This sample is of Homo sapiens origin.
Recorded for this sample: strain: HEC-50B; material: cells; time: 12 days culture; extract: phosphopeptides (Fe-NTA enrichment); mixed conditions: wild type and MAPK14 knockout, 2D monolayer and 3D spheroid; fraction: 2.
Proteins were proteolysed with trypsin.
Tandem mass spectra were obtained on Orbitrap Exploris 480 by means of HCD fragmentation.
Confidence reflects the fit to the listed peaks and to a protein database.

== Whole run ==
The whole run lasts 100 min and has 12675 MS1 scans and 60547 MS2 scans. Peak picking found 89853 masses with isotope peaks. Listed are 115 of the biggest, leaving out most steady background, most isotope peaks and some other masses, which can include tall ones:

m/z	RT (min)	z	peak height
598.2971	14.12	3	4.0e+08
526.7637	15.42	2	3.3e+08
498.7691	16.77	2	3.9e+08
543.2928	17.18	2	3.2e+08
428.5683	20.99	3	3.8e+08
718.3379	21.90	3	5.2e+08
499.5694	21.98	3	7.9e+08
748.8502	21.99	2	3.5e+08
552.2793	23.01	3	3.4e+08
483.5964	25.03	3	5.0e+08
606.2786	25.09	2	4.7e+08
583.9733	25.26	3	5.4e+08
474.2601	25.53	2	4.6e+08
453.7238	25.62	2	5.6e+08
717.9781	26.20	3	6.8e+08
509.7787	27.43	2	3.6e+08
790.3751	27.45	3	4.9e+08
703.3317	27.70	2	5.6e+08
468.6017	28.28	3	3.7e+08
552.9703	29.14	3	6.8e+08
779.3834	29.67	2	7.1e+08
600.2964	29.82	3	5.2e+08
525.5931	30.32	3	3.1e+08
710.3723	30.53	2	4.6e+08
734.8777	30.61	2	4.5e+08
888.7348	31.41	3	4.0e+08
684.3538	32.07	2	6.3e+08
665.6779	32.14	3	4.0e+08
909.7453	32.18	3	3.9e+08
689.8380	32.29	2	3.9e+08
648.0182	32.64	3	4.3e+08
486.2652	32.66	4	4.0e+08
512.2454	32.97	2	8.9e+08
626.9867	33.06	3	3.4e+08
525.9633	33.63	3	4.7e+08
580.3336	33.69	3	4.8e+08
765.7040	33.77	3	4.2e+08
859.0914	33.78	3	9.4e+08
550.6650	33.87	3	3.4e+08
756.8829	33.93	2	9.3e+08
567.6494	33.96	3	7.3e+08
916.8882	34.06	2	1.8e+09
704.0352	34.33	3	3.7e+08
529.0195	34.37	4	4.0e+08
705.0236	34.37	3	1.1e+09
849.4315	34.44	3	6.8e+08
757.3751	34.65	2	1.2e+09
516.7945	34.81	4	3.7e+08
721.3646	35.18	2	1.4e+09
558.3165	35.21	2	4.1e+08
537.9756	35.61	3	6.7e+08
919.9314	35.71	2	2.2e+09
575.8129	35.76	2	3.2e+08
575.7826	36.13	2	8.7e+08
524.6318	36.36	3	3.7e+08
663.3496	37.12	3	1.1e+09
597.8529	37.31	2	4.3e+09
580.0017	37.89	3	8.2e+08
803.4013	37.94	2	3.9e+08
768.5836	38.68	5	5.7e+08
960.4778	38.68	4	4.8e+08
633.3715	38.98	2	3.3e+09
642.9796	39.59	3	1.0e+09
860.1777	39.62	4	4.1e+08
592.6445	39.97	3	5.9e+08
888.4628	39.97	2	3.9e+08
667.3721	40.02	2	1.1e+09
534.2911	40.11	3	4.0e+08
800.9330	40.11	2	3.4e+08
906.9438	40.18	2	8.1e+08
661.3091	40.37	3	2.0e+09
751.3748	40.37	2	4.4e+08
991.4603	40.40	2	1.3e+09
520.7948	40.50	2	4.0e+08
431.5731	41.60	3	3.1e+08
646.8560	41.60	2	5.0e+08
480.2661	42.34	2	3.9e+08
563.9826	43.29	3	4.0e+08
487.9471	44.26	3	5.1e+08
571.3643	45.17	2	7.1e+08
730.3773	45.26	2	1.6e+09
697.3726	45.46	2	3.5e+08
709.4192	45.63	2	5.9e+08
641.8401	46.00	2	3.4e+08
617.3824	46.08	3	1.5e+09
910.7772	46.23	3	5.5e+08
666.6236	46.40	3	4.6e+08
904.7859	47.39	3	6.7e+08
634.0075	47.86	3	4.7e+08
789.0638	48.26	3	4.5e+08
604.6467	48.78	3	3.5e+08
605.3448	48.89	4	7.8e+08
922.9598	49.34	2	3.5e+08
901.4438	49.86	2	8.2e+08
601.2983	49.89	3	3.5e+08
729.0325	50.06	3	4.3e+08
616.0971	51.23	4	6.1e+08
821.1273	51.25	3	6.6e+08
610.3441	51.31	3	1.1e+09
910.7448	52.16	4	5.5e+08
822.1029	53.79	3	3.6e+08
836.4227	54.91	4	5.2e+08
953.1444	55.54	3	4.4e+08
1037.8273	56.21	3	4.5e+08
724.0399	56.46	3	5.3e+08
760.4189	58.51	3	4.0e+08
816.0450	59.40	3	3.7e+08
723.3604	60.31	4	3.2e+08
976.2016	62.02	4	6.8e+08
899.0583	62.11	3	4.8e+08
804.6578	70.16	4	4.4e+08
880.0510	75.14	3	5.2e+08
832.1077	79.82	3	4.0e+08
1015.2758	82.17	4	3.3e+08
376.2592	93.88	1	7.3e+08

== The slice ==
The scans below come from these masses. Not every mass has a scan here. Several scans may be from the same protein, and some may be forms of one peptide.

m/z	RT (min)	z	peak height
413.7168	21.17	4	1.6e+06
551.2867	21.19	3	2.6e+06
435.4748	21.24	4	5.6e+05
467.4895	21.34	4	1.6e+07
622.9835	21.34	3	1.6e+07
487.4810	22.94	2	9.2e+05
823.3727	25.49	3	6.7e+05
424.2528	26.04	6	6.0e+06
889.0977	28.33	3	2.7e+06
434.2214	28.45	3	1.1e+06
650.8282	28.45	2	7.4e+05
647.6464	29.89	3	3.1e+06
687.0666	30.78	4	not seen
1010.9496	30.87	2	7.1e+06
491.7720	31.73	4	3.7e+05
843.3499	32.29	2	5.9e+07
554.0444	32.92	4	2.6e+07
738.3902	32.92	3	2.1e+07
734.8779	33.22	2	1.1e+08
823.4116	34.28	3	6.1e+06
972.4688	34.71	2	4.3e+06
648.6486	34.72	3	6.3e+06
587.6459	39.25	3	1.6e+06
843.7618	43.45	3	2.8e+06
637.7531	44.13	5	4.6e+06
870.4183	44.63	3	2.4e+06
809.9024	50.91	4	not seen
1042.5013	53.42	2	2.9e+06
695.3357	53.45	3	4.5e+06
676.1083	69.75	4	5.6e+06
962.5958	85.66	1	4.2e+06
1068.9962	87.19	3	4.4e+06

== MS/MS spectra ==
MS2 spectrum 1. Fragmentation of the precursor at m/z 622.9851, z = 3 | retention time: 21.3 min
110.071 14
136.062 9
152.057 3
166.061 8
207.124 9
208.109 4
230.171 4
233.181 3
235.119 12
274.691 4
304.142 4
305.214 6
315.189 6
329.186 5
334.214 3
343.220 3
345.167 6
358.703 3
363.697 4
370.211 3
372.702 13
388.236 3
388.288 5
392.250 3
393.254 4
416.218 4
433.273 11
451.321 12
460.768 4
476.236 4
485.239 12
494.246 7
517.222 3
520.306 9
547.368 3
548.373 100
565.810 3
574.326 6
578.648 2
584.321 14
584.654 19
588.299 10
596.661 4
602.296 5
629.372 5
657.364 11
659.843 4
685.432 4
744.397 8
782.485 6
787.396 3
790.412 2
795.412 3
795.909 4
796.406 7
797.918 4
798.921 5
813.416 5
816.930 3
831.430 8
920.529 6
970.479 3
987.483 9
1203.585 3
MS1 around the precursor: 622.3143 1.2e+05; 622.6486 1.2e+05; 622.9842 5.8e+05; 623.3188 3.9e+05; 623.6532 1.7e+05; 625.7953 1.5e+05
Ranking:
  (+304.21)-QSHSSSS(+79.97)PHPK(+304.21) (prob. 90%)
  (+304.21)-QSHSSS(+79.97)SPHPK(+304.21) (prob. 10%)
These differ only in where the modification sits.
Annotation, taking the likeliest candidate:
110.071: H immonium
207.124: int(PH-28)
235.119: int(PH)
274.691: y2^2+
305.214: intact tag
329.186: b3^2+
343.220: y3^2+
363.697: b4-18^2+
372.702: b4^2+
416.218: b5^2+
433.273: b1
451.321: y1
494.246: b7-98^2+
520.306: b2
548.373: y2
629.372: a3
657.364: b3
685.432: y3
744.397: b4
782.485: y4
813.416: b5-18
831.430: b5
987.483: b7-98

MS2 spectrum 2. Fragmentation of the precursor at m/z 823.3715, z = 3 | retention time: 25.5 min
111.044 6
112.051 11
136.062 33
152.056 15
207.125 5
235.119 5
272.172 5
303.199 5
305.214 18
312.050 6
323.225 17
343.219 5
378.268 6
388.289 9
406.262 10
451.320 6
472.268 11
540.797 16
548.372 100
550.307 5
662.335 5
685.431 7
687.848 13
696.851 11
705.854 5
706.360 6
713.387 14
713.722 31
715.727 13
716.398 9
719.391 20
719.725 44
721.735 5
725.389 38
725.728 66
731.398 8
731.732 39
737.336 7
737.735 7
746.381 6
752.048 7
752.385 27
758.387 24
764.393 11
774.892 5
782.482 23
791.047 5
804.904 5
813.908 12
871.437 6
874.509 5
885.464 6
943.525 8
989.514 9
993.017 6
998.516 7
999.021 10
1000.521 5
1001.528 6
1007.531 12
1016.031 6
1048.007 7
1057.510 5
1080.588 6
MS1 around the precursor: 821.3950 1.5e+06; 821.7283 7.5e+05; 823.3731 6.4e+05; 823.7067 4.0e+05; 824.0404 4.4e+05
Ranking:
  (+304.21)-TPSRQS(+79.97)HSSS(+79.97)S(+79.97)PHPK(+304.21) (prob. 25%)
  (+304.21)-TPSRQS(+79.97)HS(+79.97)SSS(+79.97)PHPK(+304.21) (prob. 20%)
  (+304.21)-TPSRQS(+79.97)HSS(+79.97)SS(+79.97)PHPK(+304.21) (prob. 15%)
  (+304.21)-TPSRQS(+79.97)HS(+79.97)S(+79.97)SSPHPK(+304.21) (prob. 10%)
These differ only in where the modification sits.
Annotation, taking the likeliest candidate:
305.214: intact tag
343.219: y3^2+
378.268: a1
406.262: b1
451.320: y1
472.268: b6-98^2+
540.797: b7-98^2+
548.372: y2
685.431: y3
782.482: y4
874.509: b5
943.525: b6-98
1080.588: b7-98

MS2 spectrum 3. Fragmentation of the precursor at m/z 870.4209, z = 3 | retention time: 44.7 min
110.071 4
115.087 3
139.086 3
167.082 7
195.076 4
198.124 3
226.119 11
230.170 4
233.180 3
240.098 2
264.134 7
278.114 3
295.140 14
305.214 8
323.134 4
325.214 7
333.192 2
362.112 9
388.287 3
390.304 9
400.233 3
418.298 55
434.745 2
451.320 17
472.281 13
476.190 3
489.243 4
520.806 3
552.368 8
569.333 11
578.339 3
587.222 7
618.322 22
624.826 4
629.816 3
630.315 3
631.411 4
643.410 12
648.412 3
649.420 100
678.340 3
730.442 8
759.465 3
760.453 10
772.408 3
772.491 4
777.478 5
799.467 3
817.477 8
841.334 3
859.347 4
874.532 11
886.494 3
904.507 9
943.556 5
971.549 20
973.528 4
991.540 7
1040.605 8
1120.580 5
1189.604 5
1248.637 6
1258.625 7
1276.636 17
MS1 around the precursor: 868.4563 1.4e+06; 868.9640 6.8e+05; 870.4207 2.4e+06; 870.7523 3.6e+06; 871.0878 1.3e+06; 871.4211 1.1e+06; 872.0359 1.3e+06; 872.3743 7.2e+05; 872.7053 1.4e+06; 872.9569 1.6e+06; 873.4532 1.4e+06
Ranking:
  (+304.21)-LPQSSSSESS(+79.97)PPS(+79.97)PQPTK(+304.21) (prob. 60%)
  (+304.21)-LPQSSSSES(+79.97)SPPS(+79.97)PQPTK(+304.21) (prob. 40%)
These differ only in where the modification sits.
Annotation, taking the likeliest candidate:
198.124: int(PQ-28)
226.119: int(PQ)
305.214: intact tag
325.214: y3^2+
362.112: int(S(+79.97)PP)
390.304: a1
418.298: b1
451.320: y1
472.281: y6-98^2+
520.806: y7-98^2+
552.368: y2
569.333: y8-98^2+
587.222: int(PPS(+79.97)PQ)
618.322: y8^2+
631.411: y3-18
643.410: b3
649.420: y3
730.442: b4
759.465: y4-18
760.453: y4-17
777.478: y4
799.467: b5-18
817.477: b5
874.532: y5
886.494: b6-18
904.507: b6
943.556: y6-98
973.528: b7-18
991.540: b7
1040.605: y7-98
1120.580: b8
1189.604: b9-18
1276.636: b10-98

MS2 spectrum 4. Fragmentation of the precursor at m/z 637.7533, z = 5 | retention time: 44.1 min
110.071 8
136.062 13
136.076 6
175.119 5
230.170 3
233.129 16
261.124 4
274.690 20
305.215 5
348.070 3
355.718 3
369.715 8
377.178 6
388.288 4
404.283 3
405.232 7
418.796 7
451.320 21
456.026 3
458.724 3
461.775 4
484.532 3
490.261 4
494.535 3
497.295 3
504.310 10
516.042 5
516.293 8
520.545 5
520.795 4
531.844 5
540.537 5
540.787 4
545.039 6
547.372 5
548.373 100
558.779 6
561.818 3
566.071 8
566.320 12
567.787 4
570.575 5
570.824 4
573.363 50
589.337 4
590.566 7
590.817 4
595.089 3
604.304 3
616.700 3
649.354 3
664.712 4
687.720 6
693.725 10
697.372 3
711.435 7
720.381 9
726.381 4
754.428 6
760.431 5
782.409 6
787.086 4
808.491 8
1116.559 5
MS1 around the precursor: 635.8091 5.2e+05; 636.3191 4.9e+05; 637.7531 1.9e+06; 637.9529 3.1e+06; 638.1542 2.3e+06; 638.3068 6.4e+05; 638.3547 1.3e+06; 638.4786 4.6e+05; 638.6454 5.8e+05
Ranking:
  (+304.21)-VK(+304.21)PET(+79.97)PPRQSHSGSISPYPK(+304.21) (prob. 80%)
  (+304.21)-VK(+304.21)PETPPRQSHSGSIS(+79.97)PYPK(+304.21) (prob. 15%)
These differ only in where the modification sits.
Annotation, taking the likeliest candidate:
110.071: H immonium
136.076: Y immonium
233.129: int(PY-28)
261.124: int(PY)
274.690: y2^2+
305.215: intact tag
404.283: b1
418.796: b2^2+
451.320: y1
531.844: b4^2+
548.373: y2
573.363: b5-98^2+
649.354: b11^3+
697.372: b13^3+
711.435: y3
726.381: b14^3+
808.491: y4

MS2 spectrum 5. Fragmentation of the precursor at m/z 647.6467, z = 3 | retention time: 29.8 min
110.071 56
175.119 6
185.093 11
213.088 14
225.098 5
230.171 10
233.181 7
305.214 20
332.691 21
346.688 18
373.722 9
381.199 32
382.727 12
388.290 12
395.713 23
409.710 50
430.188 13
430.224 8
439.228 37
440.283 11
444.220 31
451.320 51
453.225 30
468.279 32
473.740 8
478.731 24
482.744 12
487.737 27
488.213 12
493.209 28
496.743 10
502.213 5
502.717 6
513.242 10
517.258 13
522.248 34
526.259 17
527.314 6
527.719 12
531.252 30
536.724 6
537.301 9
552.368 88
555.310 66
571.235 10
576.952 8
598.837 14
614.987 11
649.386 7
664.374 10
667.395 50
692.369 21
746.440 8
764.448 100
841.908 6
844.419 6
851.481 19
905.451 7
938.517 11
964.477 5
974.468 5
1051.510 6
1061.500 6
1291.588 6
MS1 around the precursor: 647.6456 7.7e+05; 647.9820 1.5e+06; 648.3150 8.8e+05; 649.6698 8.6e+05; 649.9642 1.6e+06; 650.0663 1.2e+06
Ranking:
  (+304.21)-YSHS(+79.97)GSSSPDTK(+304.21) (prob. 99%)
Annotation:
110.071: H immonium
185.093: int(SP)
213.088: int(PD)
225.098: int(SH)
305.214: intact tag
346.688: b3^2+
373.722: y4-18^2+
381.199: b4-98^2+
382.727: y4^2+
409.710: b5-98^2+
430.188: b4^2+
440.283: a1
451.320: y1
453.225: b6-98^2+
468.279: b1
493.209: b6-18^2+
496.743: b7-98^2+
502.213: b6^2+
502.717: b6^2+ 13C
527.314: a2
536.724: b7-18^2+
537.301: b2-18
552.368: y2
555.310: b2
614.987: precursor-98^3+
649.386: y3-18
664.374: a3
667.395: y3
692.369: b3
746.440: y4-18
764.448: y4
851.481: y5
905.451: b6-98
938.517: y6
1291.588: b10-98

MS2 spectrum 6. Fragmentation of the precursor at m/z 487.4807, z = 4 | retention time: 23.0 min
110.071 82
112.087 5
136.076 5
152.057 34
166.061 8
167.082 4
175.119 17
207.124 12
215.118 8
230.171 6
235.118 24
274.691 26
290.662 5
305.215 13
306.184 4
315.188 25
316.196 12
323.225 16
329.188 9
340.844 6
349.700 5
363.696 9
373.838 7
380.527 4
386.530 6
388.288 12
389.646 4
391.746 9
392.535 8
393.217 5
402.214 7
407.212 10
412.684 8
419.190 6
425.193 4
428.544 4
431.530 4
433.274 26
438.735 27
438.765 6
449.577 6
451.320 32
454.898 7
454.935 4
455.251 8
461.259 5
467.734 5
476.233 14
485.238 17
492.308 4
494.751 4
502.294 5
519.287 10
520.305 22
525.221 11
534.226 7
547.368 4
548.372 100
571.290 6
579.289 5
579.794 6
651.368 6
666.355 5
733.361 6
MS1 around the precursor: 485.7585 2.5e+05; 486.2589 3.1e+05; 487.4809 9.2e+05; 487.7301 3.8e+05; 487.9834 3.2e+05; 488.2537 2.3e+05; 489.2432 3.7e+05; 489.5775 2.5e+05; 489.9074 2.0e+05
Against scan 1, this peptide measures about 79.96 Da heavier. Recurring here: scan 1's b1, b2, b3^2+, y1, y2 and y2^2+. Moved by the same mass, divided by the ion's charge: scan 1's b4^2+ to 412.684.
Ranking:
  (+304.21)-QSHS(+79.97)SSS(+79.97)PHPK(+304.21) (prob. 70%)
  (+304.21)-QSHS(+79.97)SS(+79.97)SPHPK(+304.21) (prob. 15%)
These differ only in where the modification sits.
Annotation, taking the likeliest candidate:
110.071: H immonium
207.124: int(PH-28)
235.118: int(PH)
274.691: y2^2+
305.215: intact tag
329.188: b3^2+
363.696: b4-98^2+
391.746: y4^2+
407.212: b5-98^2+
412.684: b4^2+
433.274: b1
451.320: y1
492.308: a2
502.294: b2-18
520.305: b2
534.226: b7-98^2+
548.372: y2

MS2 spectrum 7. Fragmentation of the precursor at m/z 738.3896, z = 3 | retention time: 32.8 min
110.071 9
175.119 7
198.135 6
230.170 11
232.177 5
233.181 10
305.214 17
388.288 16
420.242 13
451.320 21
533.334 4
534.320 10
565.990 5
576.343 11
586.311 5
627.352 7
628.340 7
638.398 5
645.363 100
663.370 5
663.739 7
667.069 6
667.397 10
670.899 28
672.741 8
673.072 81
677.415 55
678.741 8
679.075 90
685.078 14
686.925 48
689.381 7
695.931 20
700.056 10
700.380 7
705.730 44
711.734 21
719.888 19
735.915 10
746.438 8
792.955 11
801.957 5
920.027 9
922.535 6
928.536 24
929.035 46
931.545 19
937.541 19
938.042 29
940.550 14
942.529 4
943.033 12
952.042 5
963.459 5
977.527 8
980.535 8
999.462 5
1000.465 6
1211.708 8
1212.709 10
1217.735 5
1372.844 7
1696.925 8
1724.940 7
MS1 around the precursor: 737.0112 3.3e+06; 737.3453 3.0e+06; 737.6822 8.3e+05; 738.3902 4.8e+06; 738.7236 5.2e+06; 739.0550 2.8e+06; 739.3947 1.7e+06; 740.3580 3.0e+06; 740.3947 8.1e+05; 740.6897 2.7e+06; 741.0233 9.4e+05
Ranking:
  (+304.21)-DRS(+79.97)PPK(+304.21)S(+79.97)PEK(+304.21) (prob. 99%)
Annotation:
305.214: intact tag
420.242: b1
451.320: y1
576.343: b2
638.398: y6-98^2+
645.363: b3-98
677.415: y3
686.925: y7-98^2+
705.730: precursor-98^3+
719.888: b7-98^2+
735.915: y7^2+
746.438: y4-98
1372.844: y7-98

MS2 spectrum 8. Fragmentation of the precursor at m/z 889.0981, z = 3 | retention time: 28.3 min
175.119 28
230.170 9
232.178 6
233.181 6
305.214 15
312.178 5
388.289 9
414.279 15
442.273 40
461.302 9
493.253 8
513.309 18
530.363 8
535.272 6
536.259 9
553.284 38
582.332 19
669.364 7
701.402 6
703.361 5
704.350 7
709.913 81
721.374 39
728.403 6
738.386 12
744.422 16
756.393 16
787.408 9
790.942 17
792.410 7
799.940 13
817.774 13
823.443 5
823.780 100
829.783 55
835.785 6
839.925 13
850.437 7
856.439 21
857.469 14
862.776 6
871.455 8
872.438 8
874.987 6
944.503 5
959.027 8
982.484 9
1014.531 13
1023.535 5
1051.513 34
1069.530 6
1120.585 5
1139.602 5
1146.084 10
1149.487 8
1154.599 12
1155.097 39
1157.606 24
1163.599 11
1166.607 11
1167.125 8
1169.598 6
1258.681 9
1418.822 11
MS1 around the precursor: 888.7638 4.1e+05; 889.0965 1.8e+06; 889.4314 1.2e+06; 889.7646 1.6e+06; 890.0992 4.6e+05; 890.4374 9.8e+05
Ranking:
  (+304.21)-HAS(+79.97)SSPES(+79.97)PK(+304.21)PAPAPGSHR (prob. 55%)
  (+304.21)-HASSS(+79.97)PES(+79.97)PK(+304.21)PAPAPGSHR (prob. 35%)
  (+304.21)-HASS(+79.97)SPES(+79.97)PK(+304.21)PAPAPGSHR (prob. 5%)
These differ only in where the modification sits.
Annotation, taking the likeliest candidate:
175.119: y1
305.214: intact tag
312.178: y2
414.279: a1
442.273: b1
513.309: b2
530.363: int(PK(+304.21))
535.272: y5-18
536.259: y5-17
553.284: y5
582.332: b3-98
669.364: b4-98
701.402: y11-17^2+
703.361: y7-18
704.350: y7-17
709.913: y11^2+
721.374: y7
744.422: y12-98^2+
756.393: b5-98
792.410: y8
839.925: b10-98^2+
856.439: precursor-98^3+
857.469: y14-98^2+
871.455: y9-18
872.438: y9-17
944.503: y16-98^2+
982.484: b7-98
1149.487: b8-98
1418.822: y11

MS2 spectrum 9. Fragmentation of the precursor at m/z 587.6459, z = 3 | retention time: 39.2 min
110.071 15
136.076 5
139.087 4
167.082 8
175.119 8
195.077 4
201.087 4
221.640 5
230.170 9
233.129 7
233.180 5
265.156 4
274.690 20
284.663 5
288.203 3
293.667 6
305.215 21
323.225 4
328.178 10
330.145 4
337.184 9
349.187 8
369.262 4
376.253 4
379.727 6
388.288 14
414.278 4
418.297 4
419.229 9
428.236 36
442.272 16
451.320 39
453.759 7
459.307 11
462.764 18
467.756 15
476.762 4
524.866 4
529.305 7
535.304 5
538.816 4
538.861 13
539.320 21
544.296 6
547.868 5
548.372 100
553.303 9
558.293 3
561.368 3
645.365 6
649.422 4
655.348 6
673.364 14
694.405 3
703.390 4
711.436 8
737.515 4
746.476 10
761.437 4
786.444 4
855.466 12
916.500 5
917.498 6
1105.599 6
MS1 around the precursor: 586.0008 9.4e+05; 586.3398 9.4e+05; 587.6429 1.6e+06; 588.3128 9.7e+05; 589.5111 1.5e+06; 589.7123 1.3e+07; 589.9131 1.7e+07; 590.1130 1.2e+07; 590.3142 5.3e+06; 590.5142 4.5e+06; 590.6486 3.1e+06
Ranking:
  (+304.21)-HSGSIS(+79.97)PYPK(+304.21) (prob. 99%)
Annotation:
110.071: H immonium
136.076: Y immonium
221.640: b1^2+
265.156: b2^2+
274.690: y2^2+
284.663: b3-18^2+
293.667: b3^2+
305.215: intact tag
328.178: b4-18^2+
337.184: b4^2+
414.278: a1
428.236: b6-98^2+
442.272: b1
451.320: y1
476.762: b7-98^2+
529.305: b2
539.320: y7-98^2+
548.372: y2
558.293: b8-98^2+
645.365: a4
655.348: b4-18
673.364: b4
694.405: y3-17
711.436: y3
786.444: b5
855.466: b6-98

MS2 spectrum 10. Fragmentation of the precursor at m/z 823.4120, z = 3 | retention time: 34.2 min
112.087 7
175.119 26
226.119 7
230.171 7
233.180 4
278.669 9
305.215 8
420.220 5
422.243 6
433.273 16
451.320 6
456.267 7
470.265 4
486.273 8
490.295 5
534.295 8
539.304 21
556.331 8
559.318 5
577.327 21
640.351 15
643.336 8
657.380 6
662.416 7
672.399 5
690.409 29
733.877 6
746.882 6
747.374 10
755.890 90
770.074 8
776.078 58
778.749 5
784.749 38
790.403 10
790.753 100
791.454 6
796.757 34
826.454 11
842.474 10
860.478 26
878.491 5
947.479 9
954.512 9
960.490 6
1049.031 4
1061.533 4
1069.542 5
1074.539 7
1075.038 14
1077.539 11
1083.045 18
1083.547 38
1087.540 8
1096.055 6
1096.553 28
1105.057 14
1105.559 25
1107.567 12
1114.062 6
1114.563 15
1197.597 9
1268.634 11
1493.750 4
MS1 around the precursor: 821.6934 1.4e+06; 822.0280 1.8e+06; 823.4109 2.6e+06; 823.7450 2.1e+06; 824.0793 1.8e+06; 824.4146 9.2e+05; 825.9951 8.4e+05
Ranking:
  (+304.21)-QGSITS(+79.97)PQANEQSVTPQRR (prob. 99%)
Annotation:
112.087: R-17 immonium
175.119: y1
226.119: int(PQ)
278.669: y4^2+
305.215: intact tag
422.243: y7^2+
433.273: b1
486.273: y8^2+
490.295: b2
539.304: y4-17
556.331: y4
559.318: b3-18
577.327: b3
640.351: y5-17
643.336: y11^2+
657.380: y5
662.416: a4
672.399: b4-18
690.409: b4
746.882: y13-18^2+
747.374: y13-17^2+
755.890: y13^2+
790.403: y14-98^2+
790.753: precursor-98^3+
791.454: b5
826.454: y7-17
860.478: b6-98
954.512: y8-17
1083.547: y9-17
1197.597: y10-17
1268.634: y11-17
1493.750: y13-17

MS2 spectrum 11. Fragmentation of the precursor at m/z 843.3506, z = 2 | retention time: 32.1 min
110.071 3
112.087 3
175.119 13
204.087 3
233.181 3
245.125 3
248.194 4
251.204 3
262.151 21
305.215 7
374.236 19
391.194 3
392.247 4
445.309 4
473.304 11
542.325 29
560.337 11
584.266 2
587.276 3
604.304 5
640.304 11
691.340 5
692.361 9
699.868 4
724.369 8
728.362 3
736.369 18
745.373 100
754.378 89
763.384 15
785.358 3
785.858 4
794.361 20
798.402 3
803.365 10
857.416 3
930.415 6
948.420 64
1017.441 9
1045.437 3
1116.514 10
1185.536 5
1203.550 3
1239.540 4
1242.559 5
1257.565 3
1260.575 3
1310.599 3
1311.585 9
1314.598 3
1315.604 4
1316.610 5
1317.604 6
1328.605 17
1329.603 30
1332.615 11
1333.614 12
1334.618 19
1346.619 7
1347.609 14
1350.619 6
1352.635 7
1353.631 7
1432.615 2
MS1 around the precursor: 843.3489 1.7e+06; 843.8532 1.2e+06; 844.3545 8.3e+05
Ranking:
  (+304.21)-S(+79.97)VS(+79.97)PC(+57.02)SNVESR (prob. 99%)
Annotation:
112.087: R-17 immonium
175.119: y1
245.125: y2-17
262.151: y2
305.215: intact tag
391.194: y3
473.304: b2-98
587.276: y5-17
604.304: y5
640.304: b3-98
691.340: y6
794.361: precursor-98^2+
930.415: y8-18
948.420: y8
1017.441: y9-98
1116.514: y10-98

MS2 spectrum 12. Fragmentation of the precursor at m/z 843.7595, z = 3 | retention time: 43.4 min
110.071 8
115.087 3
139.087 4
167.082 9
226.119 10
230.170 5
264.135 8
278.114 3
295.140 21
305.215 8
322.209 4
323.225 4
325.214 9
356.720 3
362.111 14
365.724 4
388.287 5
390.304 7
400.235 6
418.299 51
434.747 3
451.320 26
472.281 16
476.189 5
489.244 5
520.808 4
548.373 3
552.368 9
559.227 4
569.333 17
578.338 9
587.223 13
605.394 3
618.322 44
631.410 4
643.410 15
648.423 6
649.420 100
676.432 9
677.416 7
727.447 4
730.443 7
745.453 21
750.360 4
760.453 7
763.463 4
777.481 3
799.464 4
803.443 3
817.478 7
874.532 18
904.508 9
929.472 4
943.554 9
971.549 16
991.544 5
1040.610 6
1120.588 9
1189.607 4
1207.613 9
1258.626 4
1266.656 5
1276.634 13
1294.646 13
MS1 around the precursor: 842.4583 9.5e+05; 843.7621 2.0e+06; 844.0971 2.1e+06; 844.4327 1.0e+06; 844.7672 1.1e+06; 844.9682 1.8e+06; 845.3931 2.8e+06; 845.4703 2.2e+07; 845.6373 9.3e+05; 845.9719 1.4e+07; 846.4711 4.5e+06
Ranking:
  (+304.21)-LPQSSSSESSPPS(+79.97)PQPTK(+304.21) (prob. 99%)
Annotation:
226.119: int(PQ)
305.215: intact tag
325.214: y3^2+
362.111: int(PPS(+79.97))
390.304: a1
418.299: b1
451.320: y1
472.281: y6-98^2+
520.808: y7-98^2+
552.368: y2
569.333: y8-98^2+
587.223: int(PPS(+79.97)PQ)
618.322: y8^2+
631.410: y3-18
643.410: b3
649.420: y3
730.443: b4
760.453: y4-17
777.481: y4
799.464: b5-18
817.478: b5
874.532: y5
904.508: b6
943.554: y6-98
991.544: b7
1040.610: y7-98
1120.588: b8
1189.607: b9-18
1207.613: b9
1266.656: a10
1276.634: b10-18
1294.646: b10

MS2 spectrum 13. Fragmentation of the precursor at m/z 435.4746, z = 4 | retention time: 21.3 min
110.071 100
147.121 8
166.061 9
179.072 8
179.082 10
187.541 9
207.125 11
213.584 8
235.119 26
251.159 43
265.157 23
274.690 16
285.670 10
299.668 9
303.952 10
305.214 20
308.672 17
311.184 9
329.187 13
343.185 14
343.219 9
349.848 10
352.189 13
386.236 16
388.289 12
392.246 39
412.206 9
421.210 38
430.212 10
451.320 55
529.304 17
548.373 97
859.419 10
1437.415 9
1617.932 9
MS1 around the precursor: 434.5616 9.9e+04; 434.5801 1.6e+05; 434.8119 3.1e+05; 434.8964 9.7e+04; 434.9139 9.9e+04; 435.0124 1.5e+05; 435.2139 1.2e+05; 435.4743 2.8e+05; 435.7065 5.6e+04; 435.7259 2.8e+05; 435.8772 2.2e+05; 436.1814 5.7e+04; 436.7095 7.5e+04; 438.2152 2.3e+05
Against scan 1, the neutral mass is about 128.06 Da lighter. Shared peaks include scan 1's y1, y2, y2^2+ and y3^2+. Shifted by that mass, divided by the ion's charge: scan 1's b2 to 392.246 (b1 here), b3 to 529.304 (b2 here), b3^2+ to 265.157 (b2^2+ here), b4^2+ to 308.672 (b3^2+ here), b5^2+ to 352.189 (b4^2+ here).
Ranking:
  (+304.21)-SHSSSS(+79.97)PHPK(+304.21) (prob. 60%)
  (+304.21)-SHSS(+79.97)SSPHPK(+304.21) (prob. 15%)
  (+304.21)-SHSSS(+79.97)SPHPK(+304.21) (prob. 15%)
  (+304.21)-SHS(+79.97)SSSPHPK(+304.21) (prob. 10%)
These differ only in where the modification sits.
Annotation, taking the likeliest candidate:
110.071: H immonium
207.125: int(PH-28)
235.119: int(PH)
265.157: b2^2+
274.690: y2^2+
299.668: b3-18^2+
305.214: intact tag
308.672: b3^2+
343.185: b4-18^2+
343.219: y3^2+
352.189: b4^2+
392.246: b1
430.212: b6-98^2+
451.320: y1
529.304: b2
548.373: y2
859.419: b6-98

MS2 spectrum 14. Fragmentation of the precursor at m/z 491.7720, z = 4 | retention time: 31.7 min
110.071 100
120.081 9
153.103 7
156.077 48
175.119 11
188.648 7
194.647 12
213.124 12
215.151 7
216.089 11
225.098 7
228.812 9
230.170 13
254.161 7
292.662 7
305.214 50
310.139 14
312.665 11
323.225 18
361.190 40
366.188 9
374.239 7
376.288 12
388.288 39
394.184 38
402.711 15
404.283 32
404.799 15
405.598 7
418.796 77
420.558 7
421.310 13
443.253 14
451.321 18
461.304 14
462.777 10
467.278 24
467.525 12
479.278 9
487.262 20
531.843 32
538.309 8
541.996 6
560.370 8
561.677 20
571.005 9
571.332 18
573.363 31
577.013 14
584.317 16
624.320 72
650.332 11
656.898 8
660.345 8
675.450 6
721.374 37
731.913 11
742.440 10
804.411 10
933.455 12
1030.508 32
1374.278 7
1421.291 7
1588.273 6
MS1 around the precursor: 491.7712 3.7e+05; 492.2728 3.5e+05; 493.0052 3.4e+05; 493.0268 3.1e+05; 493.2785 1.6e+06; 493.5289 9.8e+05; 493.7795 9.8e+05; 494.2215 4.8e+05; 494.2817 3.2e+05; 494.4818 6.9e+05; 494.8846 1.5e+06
Ranking:
  (+304.21)-VK(+304.21)PET(+79.97)PPRQSH (prob. 99%)
Annotation:
110.071: H immonium
156.077: y1
225.098: y2-18
254.161: int(PR)
305.214: intact tag
312.665: y5^2+
361.190: y6^2+
376.288: a1
402.711: y7-98^2+
404.283: b1
418.796: b2^2+
467.278: precursor-98^4+
467.525: precursor-98^4+ 13C
487.262: precursor-18^4+
531.843: b4^2+
573.363: b5-98^2+
624.320: y5
721.374: y6
731.913: y10-98^2+
804.411: y7-98
933.455: y8-98
1030.508: y9-98

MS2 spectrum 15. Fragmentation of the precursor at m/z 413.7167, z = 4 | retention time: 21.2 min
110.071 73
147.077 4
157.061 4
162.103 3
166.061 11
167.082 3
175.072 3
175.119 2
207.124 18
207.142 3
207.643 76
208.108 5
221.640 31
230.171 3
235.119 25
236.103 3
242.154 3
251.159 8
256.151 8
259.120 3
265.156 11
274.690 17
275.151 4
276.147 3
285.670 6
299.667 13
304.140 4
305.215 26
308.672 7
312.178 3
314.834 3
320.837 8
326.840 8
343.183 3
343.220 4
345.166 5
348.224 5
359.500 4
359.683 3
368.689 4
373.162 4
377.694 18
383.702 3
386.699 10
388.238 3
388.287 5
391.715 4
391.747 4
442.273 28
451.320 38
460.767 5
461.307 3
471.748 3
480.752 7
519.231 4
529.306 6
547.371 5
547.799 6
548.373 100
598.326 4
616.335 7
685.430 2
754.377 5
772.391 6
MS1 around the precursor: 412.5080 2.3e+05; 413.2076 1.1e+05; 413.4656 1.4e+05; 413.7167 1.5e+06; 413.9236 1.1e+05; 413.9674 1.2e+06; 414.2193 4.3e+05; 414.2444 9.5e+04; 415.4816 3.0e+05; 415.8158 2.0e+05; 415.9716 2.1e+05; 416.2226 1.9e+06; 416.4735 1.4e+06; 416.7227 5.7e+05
Ranking:
  (+304.21)-HSSS(+79.97)SPHPK(+304.21) (prob. 45%)
  (+304.21)-HSSSS(+79.97)PHPK(+304.21) (prob. 35%)
  (+304.21)-HSS(+79.97)SSPHPK(+304.21) (prob. 20%)
These differ only in where the modification sits.
Annotation, taking the likeliest candidate:
110.071: H immonium
147.077: int(SS-28)
157.061: int(SS-18)
175.072: int(SS)
207.124: int(PH-28)
221.640: b1^2+
235.119: int(PH)
256.151: b2-18^2+
265.156: b2^2+
274.690: y2^2+
299.667: b3-18^2+
305.215: intact tag
308.672: b3^2+
343.183: b4-98^2+
343.220: y3^2+
386.699: b5-98^2+
391.747: y4^2+
442.273: b1
451.320: y1
529.306: b2
548.373: y2
598.326: b3-18
616.335: b3
685.430: y3
772.391: b5-98

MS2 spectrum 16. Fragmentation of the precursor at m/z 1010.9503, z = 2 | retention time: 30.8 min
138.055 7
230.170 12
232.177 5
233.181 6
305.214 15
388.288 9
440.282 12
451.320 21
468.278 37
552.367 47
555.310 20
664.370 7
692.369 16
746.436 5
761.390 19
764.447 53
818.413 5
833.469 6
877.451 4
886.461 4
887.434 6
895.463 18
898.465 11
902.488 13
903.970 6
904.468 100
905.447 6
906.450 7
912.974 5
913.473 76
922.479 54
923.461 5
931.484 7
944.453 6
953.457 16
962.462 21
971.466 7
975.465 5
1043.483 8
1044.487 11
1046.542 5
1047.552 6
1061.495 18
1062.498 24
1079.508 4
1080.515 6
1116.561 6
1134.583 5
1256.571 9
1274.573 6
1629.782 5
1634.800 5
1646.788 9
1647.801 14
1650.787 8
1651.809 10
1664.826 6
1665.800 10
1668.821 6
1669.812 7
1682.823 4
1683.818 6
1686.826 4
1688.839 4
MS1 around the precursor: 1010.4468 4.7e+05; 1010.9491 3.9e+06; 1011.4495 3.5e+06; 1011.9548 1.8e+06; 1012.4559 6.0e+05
Relative to scan 5, this peptide measures about 79.97 Da heavier. Recurring here: scan 5's b1, b2, b3, y1, y2 and y4.
Ranking:
  (+304.21)-YSHSGSS(+79.97)S(+79.97)PDTK(+304.21) (prob. 60%)
  (+304.21)-YSHS(+79.97)GSSS(+79.97)PDTK(+304.21) (prob. 25%)
  (+304.21)-YSHSGS(+79.97)SS(+79.97)PDTK(+304.21) (prob. 10%)
These differ only in where the modification sits.
Annotation, taking the likeliest candidate:
305.214: intact tag
440.282: a1
451.320: y1
468.278: b1
552.367: y2
555.310: b2
664.370: a3
692.369: b3
746.436: y4-18
761.390: b4-18
764.447: y4
818.413: b5-18
833.469: y5-98
895.463: a6
905.447: b6-18
923.461: b6

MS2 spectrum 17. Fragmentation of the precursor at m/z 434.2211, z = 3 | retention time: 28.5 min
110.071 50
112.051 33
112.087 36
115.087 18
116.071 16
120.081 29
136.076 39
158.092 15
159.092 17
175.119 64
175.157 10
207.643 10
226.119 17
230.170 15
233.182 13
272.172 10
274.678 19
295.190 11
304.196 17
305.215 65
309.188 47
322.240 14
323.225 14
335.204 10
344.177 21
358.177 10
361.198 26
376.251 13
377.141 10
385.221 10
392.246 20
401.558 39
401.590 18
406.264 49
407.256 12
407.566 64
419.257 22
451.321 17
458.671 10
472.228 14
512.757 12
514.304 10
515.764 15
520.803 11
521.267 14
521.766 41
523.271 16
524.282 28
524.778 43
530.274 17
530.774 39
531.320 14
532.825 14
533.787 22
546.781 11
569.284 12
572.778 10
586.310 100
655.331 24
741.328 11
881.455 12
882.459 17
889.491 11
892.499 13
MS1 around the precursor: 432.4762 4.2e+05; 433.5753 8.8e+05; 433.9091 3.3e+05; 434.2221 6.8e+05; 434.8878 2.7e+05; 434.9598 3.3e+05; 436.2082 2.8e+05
Ranking:
  (+304.21)-SRS(+79.97)PQWR (prob. 99%)
Annotation:
112.087: R-17 immonium
158.092: y1-17
159.092: W immonium
175.119: y1
274.678: b2^2+
305.215: intact tag
309.188: b3-98^2+
358.177: b3^2+
361.198: y2
392.246: b1
401.558: precursor-98^3+
472.228: y3-17
531.320: b2-17
569.284: y4-17
586.310: y4
655.331: y5-98

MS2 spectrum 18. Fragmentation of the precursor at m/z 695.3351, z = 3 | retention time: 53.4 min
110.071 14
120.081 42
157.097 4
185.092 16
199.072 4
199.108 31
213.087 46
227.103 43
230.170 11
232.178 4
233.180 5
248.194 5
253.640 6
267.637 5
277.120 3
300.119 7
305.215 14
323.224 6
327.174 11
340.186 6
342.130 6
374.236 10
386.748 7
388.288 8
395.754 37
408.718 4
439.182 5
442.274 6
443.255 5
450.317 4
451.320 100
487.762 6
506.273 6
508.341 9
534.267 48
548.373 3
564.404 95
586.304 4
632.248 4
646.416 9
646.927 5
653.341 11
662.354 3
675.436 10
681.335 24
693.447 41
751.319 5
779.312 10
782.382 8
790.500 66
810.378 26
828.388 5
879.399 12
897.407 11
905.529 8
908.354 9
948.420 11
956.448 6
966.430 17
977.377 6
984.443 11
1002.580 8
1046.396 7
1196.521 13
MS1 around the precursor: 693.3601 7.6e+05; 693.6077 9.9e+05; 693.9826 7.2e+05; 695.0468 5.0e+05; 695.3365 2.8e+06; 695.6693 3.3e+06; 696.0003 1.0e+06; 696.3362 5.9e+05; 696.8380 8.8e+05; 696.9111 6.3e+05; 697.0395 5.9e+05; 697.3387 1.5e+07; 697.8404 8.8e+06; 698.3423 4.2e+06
Ranking:
  (+304.21)-S(+79.97)C(+57.02)FESSPDPELK(+304.21) (prob. 99%)
Annotation:
120.081: F immonium
157.097: int(SP-28)
185.092: int(SP)
199.108: int(PE-28)
213.087: int(PD)
227.103: int(PE)
277.120: int(FE)
300.119: int(SPD)
305.215: intact tag
340.186: int(PEL)
342.130: int(DPE)
386.748: y4-18^2+
395.754: y4^2+
439.182: int(PDPE)
451.320: y1
534.267: b2-98
564.404: y2
632.248: b2
653.341: y9^2+
675.436: y3-18
681.335: b3-98
693.447: y3
751.319: a3
779.312: b3
790.500: y4
810.378: b4-98
897.407: b5-98
905.529: y5
908.354: b4
977.377: b5-18
984.443: b6-98
1002.580: y6
1196.521: b8-98

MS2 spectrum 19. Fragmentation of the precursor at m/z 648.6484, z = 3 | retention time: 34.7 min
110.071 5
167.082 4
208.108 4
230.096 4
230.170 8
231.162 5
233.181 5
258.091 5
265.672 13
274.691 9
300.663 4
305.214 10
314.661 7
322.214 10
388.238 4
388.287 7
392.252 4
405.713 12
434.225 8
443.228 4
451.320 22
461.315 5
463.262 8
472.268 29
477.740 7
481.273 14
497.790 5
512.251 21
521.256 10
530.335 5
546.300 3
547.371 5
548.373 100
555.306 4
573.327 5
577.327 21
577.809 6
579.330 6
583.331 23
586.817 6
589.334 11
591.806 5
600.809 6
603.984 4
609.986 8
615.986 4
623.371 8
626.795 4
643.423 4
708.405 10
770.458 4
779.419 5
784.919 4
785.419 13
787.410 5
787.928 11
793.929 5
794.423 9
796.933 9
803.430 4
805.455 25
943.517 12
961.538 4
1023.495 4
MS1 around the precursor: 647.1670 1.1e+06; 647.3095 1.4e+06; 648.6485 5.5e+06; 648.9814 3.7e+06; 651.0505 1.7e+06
Ranking:
  (+304.21)-RS(+79.97)LS(+79.97)GSSPC(+57.02)PK(+304.21) (prob. 98%)
Annotation:
230.096: int(PC(+57.02)-28)
231.162: b1^2+
258.091: int(PC(+57.02))
265.672: b2-98^2+
274.691: y2^2+
305.214: intact tag
314.661: b2^2+
322.214: b3-98^2+
405.713: b4-98^2+
434.225: b5-98^2+
451.320: y1
461.315: b1
477.740: b6-98^2+
521.256: b7-98^2+
530.335: b2-98
548.373: y2
615.986: precursor-98^3+
643.423: b3-98
708.405: y3
805.455: y4

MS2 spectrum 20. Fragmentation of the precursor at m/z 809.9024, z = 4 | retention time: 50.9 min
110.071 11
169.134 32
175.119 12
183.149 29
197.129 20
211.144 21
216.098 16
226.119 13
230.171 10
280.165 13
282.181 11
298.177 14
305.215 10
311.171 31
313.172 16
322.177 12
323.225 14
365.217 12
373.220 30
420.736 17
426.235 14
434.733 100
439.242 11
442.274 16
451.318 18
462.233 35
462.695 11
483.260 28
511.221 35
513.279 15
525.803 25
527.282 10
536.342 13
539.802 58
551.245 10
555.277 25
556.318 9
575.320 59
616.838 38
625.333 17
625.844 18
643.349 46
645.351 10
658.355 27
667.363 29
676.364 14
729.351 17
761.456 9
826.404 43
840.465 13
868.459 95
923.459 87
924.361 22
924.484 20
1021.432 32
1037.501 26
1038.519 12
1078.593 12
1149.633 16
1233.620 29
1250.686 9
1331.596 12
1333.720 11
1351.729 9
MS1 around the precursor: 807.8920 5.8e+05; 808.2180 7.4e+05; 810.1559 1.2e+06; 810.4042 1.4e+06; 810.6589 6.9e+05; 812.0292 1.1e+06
Ranking:
  (+304.21)-HGGSPQPLATTPLSQEPVNPPSEAS(+79.97)PTR (prob. 98%)
Annotation:
110.071: H immonium
169.134: int(PV-28)
175.119: y1
183.149: int(PL-28)
197.129: int(PV)
211.144: int(PL)
216.098: int(SQ)
226.119: int(PQ)
280.165: int(PLS-18)
282.181: int(PLA)
298.177: int(PLS)
305.215: intact tag
311.171: int(PVN)
313.172: b4-18^2+
322.177: b4^2+
373.220: y3
426.235: int(PLSQ)
434.733: b6^2+
442.274: b1
462.233: y9-98^2+
462.695: y8^2+
483.260: b7^2+
511.221: y9^2+
513.279: y5-98
539.802: b8^2+
555.277: int(PLSQE)
556.318: b3
575.320: b9^2+
616.838: b10-18^2+
625.333: b4-18
625.844: b10^2+
643.349: b4
667.363: b11-18^2+
676.364: b11^2+
729.351: y7-98
826.404: y8-98
840.465: a6
868.459: b6
923.459: y9-98
1021.432: y9
1037.501: y10-98
1078.593: b8
1149.633: b9
1233.620: y12-98
1250.686: b10
1331.596: y12
1333.720: b11-18
1351.729: b11

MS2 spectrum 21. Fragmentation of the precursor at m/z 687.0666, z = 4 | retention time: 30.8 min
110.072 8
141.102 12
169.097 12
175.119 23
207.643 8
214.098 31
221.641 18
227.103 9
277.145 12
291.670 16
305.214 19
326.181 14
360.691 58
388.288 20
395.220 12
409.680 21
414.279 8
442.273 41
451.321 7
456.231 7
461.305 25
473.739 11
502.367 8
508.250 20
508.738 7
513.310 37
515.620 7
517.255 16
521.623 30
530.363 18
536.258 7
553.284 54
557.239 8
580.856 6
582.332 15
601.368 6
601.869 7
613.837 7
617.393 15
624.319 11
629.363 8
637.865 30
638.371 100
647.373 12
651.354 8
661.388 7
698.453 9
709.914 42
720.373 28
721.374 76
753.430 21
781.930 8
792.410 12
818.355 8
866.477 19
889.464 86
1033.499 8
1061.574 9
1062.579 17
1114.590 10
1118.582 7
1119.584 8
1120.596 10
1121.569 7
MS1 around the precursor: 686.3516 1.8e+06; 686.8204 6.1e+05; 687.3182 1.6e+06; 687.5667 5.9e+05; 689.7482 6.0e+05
Ranking:
  (+304.21)-HAS(+79.97)S(+79.97)S(+79.97)PESPK(+304.21)PAPAPGSHR (prob. 95%)
Annotation:
110.072: H immonium
141.102: int(PA-28)
169.097: int(PA)
175.119: y1
221.641: b1^2+
227.103: int(PE)
277.145: y5^2+
291.670: b3-98^2+
305.214: intact tag
414.279: a1
442.273: b1
456.231: y4
502.367: int(PK(+304.21)-28)
513.310: b2
530.363: int(PK(+304.21))
536.258: y5-17
553.284: y5
582.332: b3-98
617.393: int(SPK(+304.21))
624.319: y6
661.388: y10^2+
698.453: int(PK(+304.21)PA)
709.914: y11^2+
721.374: y7
753.430: y12^2+
792.410: y8
866.477: y14^2+
889.464: y9

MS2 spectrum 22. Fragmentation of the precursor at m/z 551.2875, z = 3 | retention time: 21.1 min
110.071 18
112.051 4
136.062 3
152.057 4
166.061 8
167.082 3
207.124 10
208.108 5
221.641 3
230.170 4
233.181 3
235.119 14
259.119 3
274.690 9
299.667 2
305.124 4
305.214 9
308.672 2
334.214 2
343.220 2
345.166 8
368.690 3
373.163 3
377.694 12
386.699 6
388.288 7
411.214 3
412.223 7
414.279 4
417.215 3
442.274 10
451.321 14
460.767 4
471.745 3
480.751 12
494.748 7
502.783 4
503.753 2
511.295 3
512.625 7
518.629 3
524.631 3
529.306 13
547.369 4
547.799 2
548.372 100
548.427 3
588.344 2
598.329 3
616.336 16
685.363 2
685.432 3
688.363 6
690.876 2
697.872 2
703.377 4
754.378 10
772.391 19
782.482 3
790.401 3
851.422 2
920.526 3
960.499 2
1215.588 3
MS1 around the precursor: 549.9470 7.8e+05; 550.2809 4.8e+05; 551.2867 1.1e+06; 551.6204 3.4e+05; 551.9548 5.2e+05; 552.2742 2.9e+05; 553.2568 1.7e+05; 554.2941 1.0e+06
Compared with scan 1, this peptide measures about 215.09 Da lighter. The peaks in common include that scan's y1, y2, y2^2+, y3, y3^2+ and y4. Moved by the same mass, divided by the ion's charge: scan 1's b3 to 442.274 (b1 here), b3^2+ to 221.641 (b1^2+ here), b4 to 529.306 (b2 here), b5 to 616.336 (b3 here), b5^2+ to 308.672 (b3^2+ here).
Ranking:
  (+304.21)-HSSSS(+79.97)PHPK(+304.21) (prob. 95%)
Annotation:
110.071: H immonium
207.124: int(PH-28)
221.641: b1^2+
235.119: int(PH)
274.690: y2^2+
299.667: b3-18^2+
305.214: intact tag
308.672: b3^2+
343.220: y3^2+
386.699: b5-98^2+
414.279: a1
442.274: b1
451.321: y1
503.753: b7-98^2+
511.295: b2-18
518.629: precursor-98^3+
529.306: b2
548.372: y2
588.344: a3
598.329: b3-18
616.336: b3
685.363: b4-18
685.432: y3
703.377: b4
772.391: b5-98
782.482: y4

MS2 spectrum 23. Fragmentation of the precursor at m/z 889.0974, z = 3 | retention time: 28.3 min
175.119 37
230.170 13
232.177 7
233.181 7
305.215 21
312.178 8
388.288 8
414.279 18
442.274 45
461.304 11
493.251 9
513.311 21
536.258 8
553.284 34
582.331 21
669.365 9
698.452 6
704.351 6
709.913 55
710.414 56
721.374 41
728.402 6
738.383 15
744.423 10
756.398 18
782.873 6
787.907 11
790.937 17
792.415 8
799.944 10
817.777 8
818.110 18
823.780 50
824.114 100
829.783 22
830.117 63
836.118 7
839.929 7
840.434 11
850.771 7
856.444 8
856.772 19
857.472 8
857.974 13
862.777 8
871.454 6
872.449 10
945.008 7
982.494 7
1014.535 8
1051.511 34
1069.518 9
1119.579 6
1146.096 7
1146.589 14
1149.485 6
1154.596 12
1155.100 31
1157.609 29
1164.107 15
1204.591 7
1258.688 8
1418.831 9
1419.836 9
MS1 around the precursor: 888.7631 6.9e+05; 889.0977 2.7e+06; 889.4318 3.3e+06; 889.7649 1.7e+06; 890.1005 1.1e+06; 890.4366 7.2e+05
Against scan 21, this peptide measures about 79.97 Da lighter. Shared peaks include that scan's b1, b2, y1, y5, y7, y8 and y11^2+.
Ranking:
  (+304.21)-HASSS(+79.97)PES(+79.97)PK(+304.21)PAPAPGSHR (prob. 65%)
  (+304.21)-HAS(+79.97)SSPES(+79.97)PK(+304.21)PAPAPGSHR (prob. 20%)
  (+304.21)-HASS(+79.97)SPES(+79.97)PK(+304.21)PAPAPGSHR (prob. 15%)
These differ only in where the modification sits.
Annotation, taking the likeliest candidate:
175.119: y1
305.215: intact tag
312.178: y2
414.279: a1
442.274: b1
513.311: b2
536.258: y5-17
553.284: y5
582.331: b3-18
669.365: b4-18
698.452: int(PK(+304.21)PA)
704.351: y7-17
709.913: y11^2+
710.414: y11^2+ 13C
721.374: y7
744.423: y12-98^2+
756.398: b5-98
792.415: y8
839.929: b10-98^2+
840.434: b10-98^2+ 13C
856.444: precursor-98^3+
856.772: precursor-98^3+ 13C
857.472: y14-98^2+
857.974: y14-98^2+ 13C
871.454: y9-18
982.494: b7-98
1149.485: b8-98
1418.831: y11
1419.836: y11 13C

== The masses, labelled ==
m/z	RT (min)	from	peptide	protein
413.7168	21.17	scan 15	(+304.21)-HSSS(+79.97)SPHPK(+304.21) (site uncertain)	SRRM2
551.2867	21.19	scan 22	(+304.21)-HSSSS(+79.97)PHPK(+304.21)	SRRM2
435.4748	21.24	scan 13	(+304.21)-SHSSSS(+79.97)PHPK(+304.21) (site uncertain)	SRRM2
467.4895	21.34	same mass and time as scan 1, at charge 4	(+304.21)-QSHSSSS(+79.97)PHPK(+304.21) (site uncertain)	SRRM2
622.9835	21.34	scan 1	(+304.21)-QSHSSSS(+79.97)PHPK(+304.21) (site uncertain)	SRRM2
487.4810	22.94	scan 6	(+304.21)-QSHS(+79.97)SSS(+79.97)PHPK(+304.21) (site uncertain)	SRRM2
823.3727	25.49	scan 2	(+304.21)-TPSRQS(+79.97)HSSS(+79.97)S(+79.97)PHPK(+304.21) (only a guess)	SRRM2, if the peptide is right
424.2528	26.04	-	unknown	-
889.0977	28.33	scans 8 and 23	(+304.21)-HASSS(+79.97)PES(+79.97)PK(+304.21)PAPAPGSHR (site uncertain)	SRRM2
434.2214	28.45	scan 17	(+304.21)-SRS(+79.97)PQWR	SRRM2
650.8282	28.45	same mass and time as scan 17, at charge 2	(+304.21)-SRS(+79.97)PQWR	SRRM2
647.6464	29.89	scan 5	(+304.21)-YSHS(+79.97)GSSSPDTK(+304.21)	SRRM2
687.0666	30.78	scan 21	(+304.21)-HAS(+79.97)S(+79.97)S(+79.97)PESPK(+304.21)PAPAPGSHR	SRRM2
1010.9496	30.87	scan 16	(+304.21)-YSHSGSS(+79.97)S(+79.97)PDTK(+304.21) (site uncertain)	SRRM2
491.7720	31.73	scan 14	(+304.21)-VK(+304.21)PET(+79.97)PPRQSH	SRRM2
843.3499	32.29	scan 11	(+304.21)-S(+79.97)VS(+79.97)PC(+57.02)SNVESR	SRRM2
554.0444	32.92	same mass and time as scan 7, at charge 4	(+304.21)-DRS(+79.97)PPK(+304.21)S(+79.97)PEK(+304.21)	SRRM2
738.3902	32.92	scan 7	(+304.21)-DRS(+79.97)PPK(+304.21)S(+79.97)PEK(+304.21)	SRRM2
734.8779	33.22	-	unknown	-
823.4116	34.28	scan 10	(+304.21)-QGSITS(+79.97)PQANEQSVTPQRR	SRRM2
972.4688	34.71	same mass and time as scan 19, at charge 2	(+304.21)-RS(+79.97)LS(+79.97)GSSPC(+57.02)PK(+304.21)	SRRM2
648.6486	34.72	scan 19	(+304.21)-RS(+79.97)LS(+79.97)GSSPC(+57.02)PK(+304.21)	SRRM2
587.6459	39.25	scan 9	(+304.21)-HSGSIS(+79.97)PYPK(+304.21)	SRRM2
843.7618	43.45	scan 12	(+304.21)-LPQSSSSESSPPS(+79.97)PQPTK(+304.21)	SRRM2
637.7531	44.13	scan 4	(+304.21)-VK(+304.21)PET(+79.97)PPRQSHSGSISPYPK(+304.21) (site uncertain)	SRRM2
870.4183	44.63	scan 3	(+304.21)-LPQSSSSESS(+79.97)PPS(+79.97)PQPTK(+304.21) (site uncertain)	SRRM2
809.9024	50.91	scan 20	(+304.21)-HGGSPQPLATTPLSQEPVNPPSEAS(+79.97)PTR	SRRM2
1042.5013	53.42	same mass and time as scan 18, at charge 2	(+304.21)-S(+79.97)C(+57.02)FESSPDPELK(+304.21)	SRRM2
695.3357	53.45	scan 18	(+304.21)-S(+79.97)C(+57.02)FESSPDPELK(+304.21)	SRRM2
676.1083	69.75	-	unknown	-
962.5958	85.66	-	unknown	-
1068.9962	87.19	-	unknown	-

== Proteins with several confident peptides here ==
- Scans 1, 3, 4, 5, 6, 7, 8, 9, 10, 11, 12, 13, 14, 15, 16, 17, 18, 19, 20, 21, 22 and 23: 16 peptides of Serine/arginine repetitive matrix protein 2 (SRRM2, Q9UQ35). These scans cover residues 374-429, 433-451, 508-514, 777-787, 833-843, 852-882, 952-962 and 967-998 of its 2752 residues. Scan 2 may belong here too.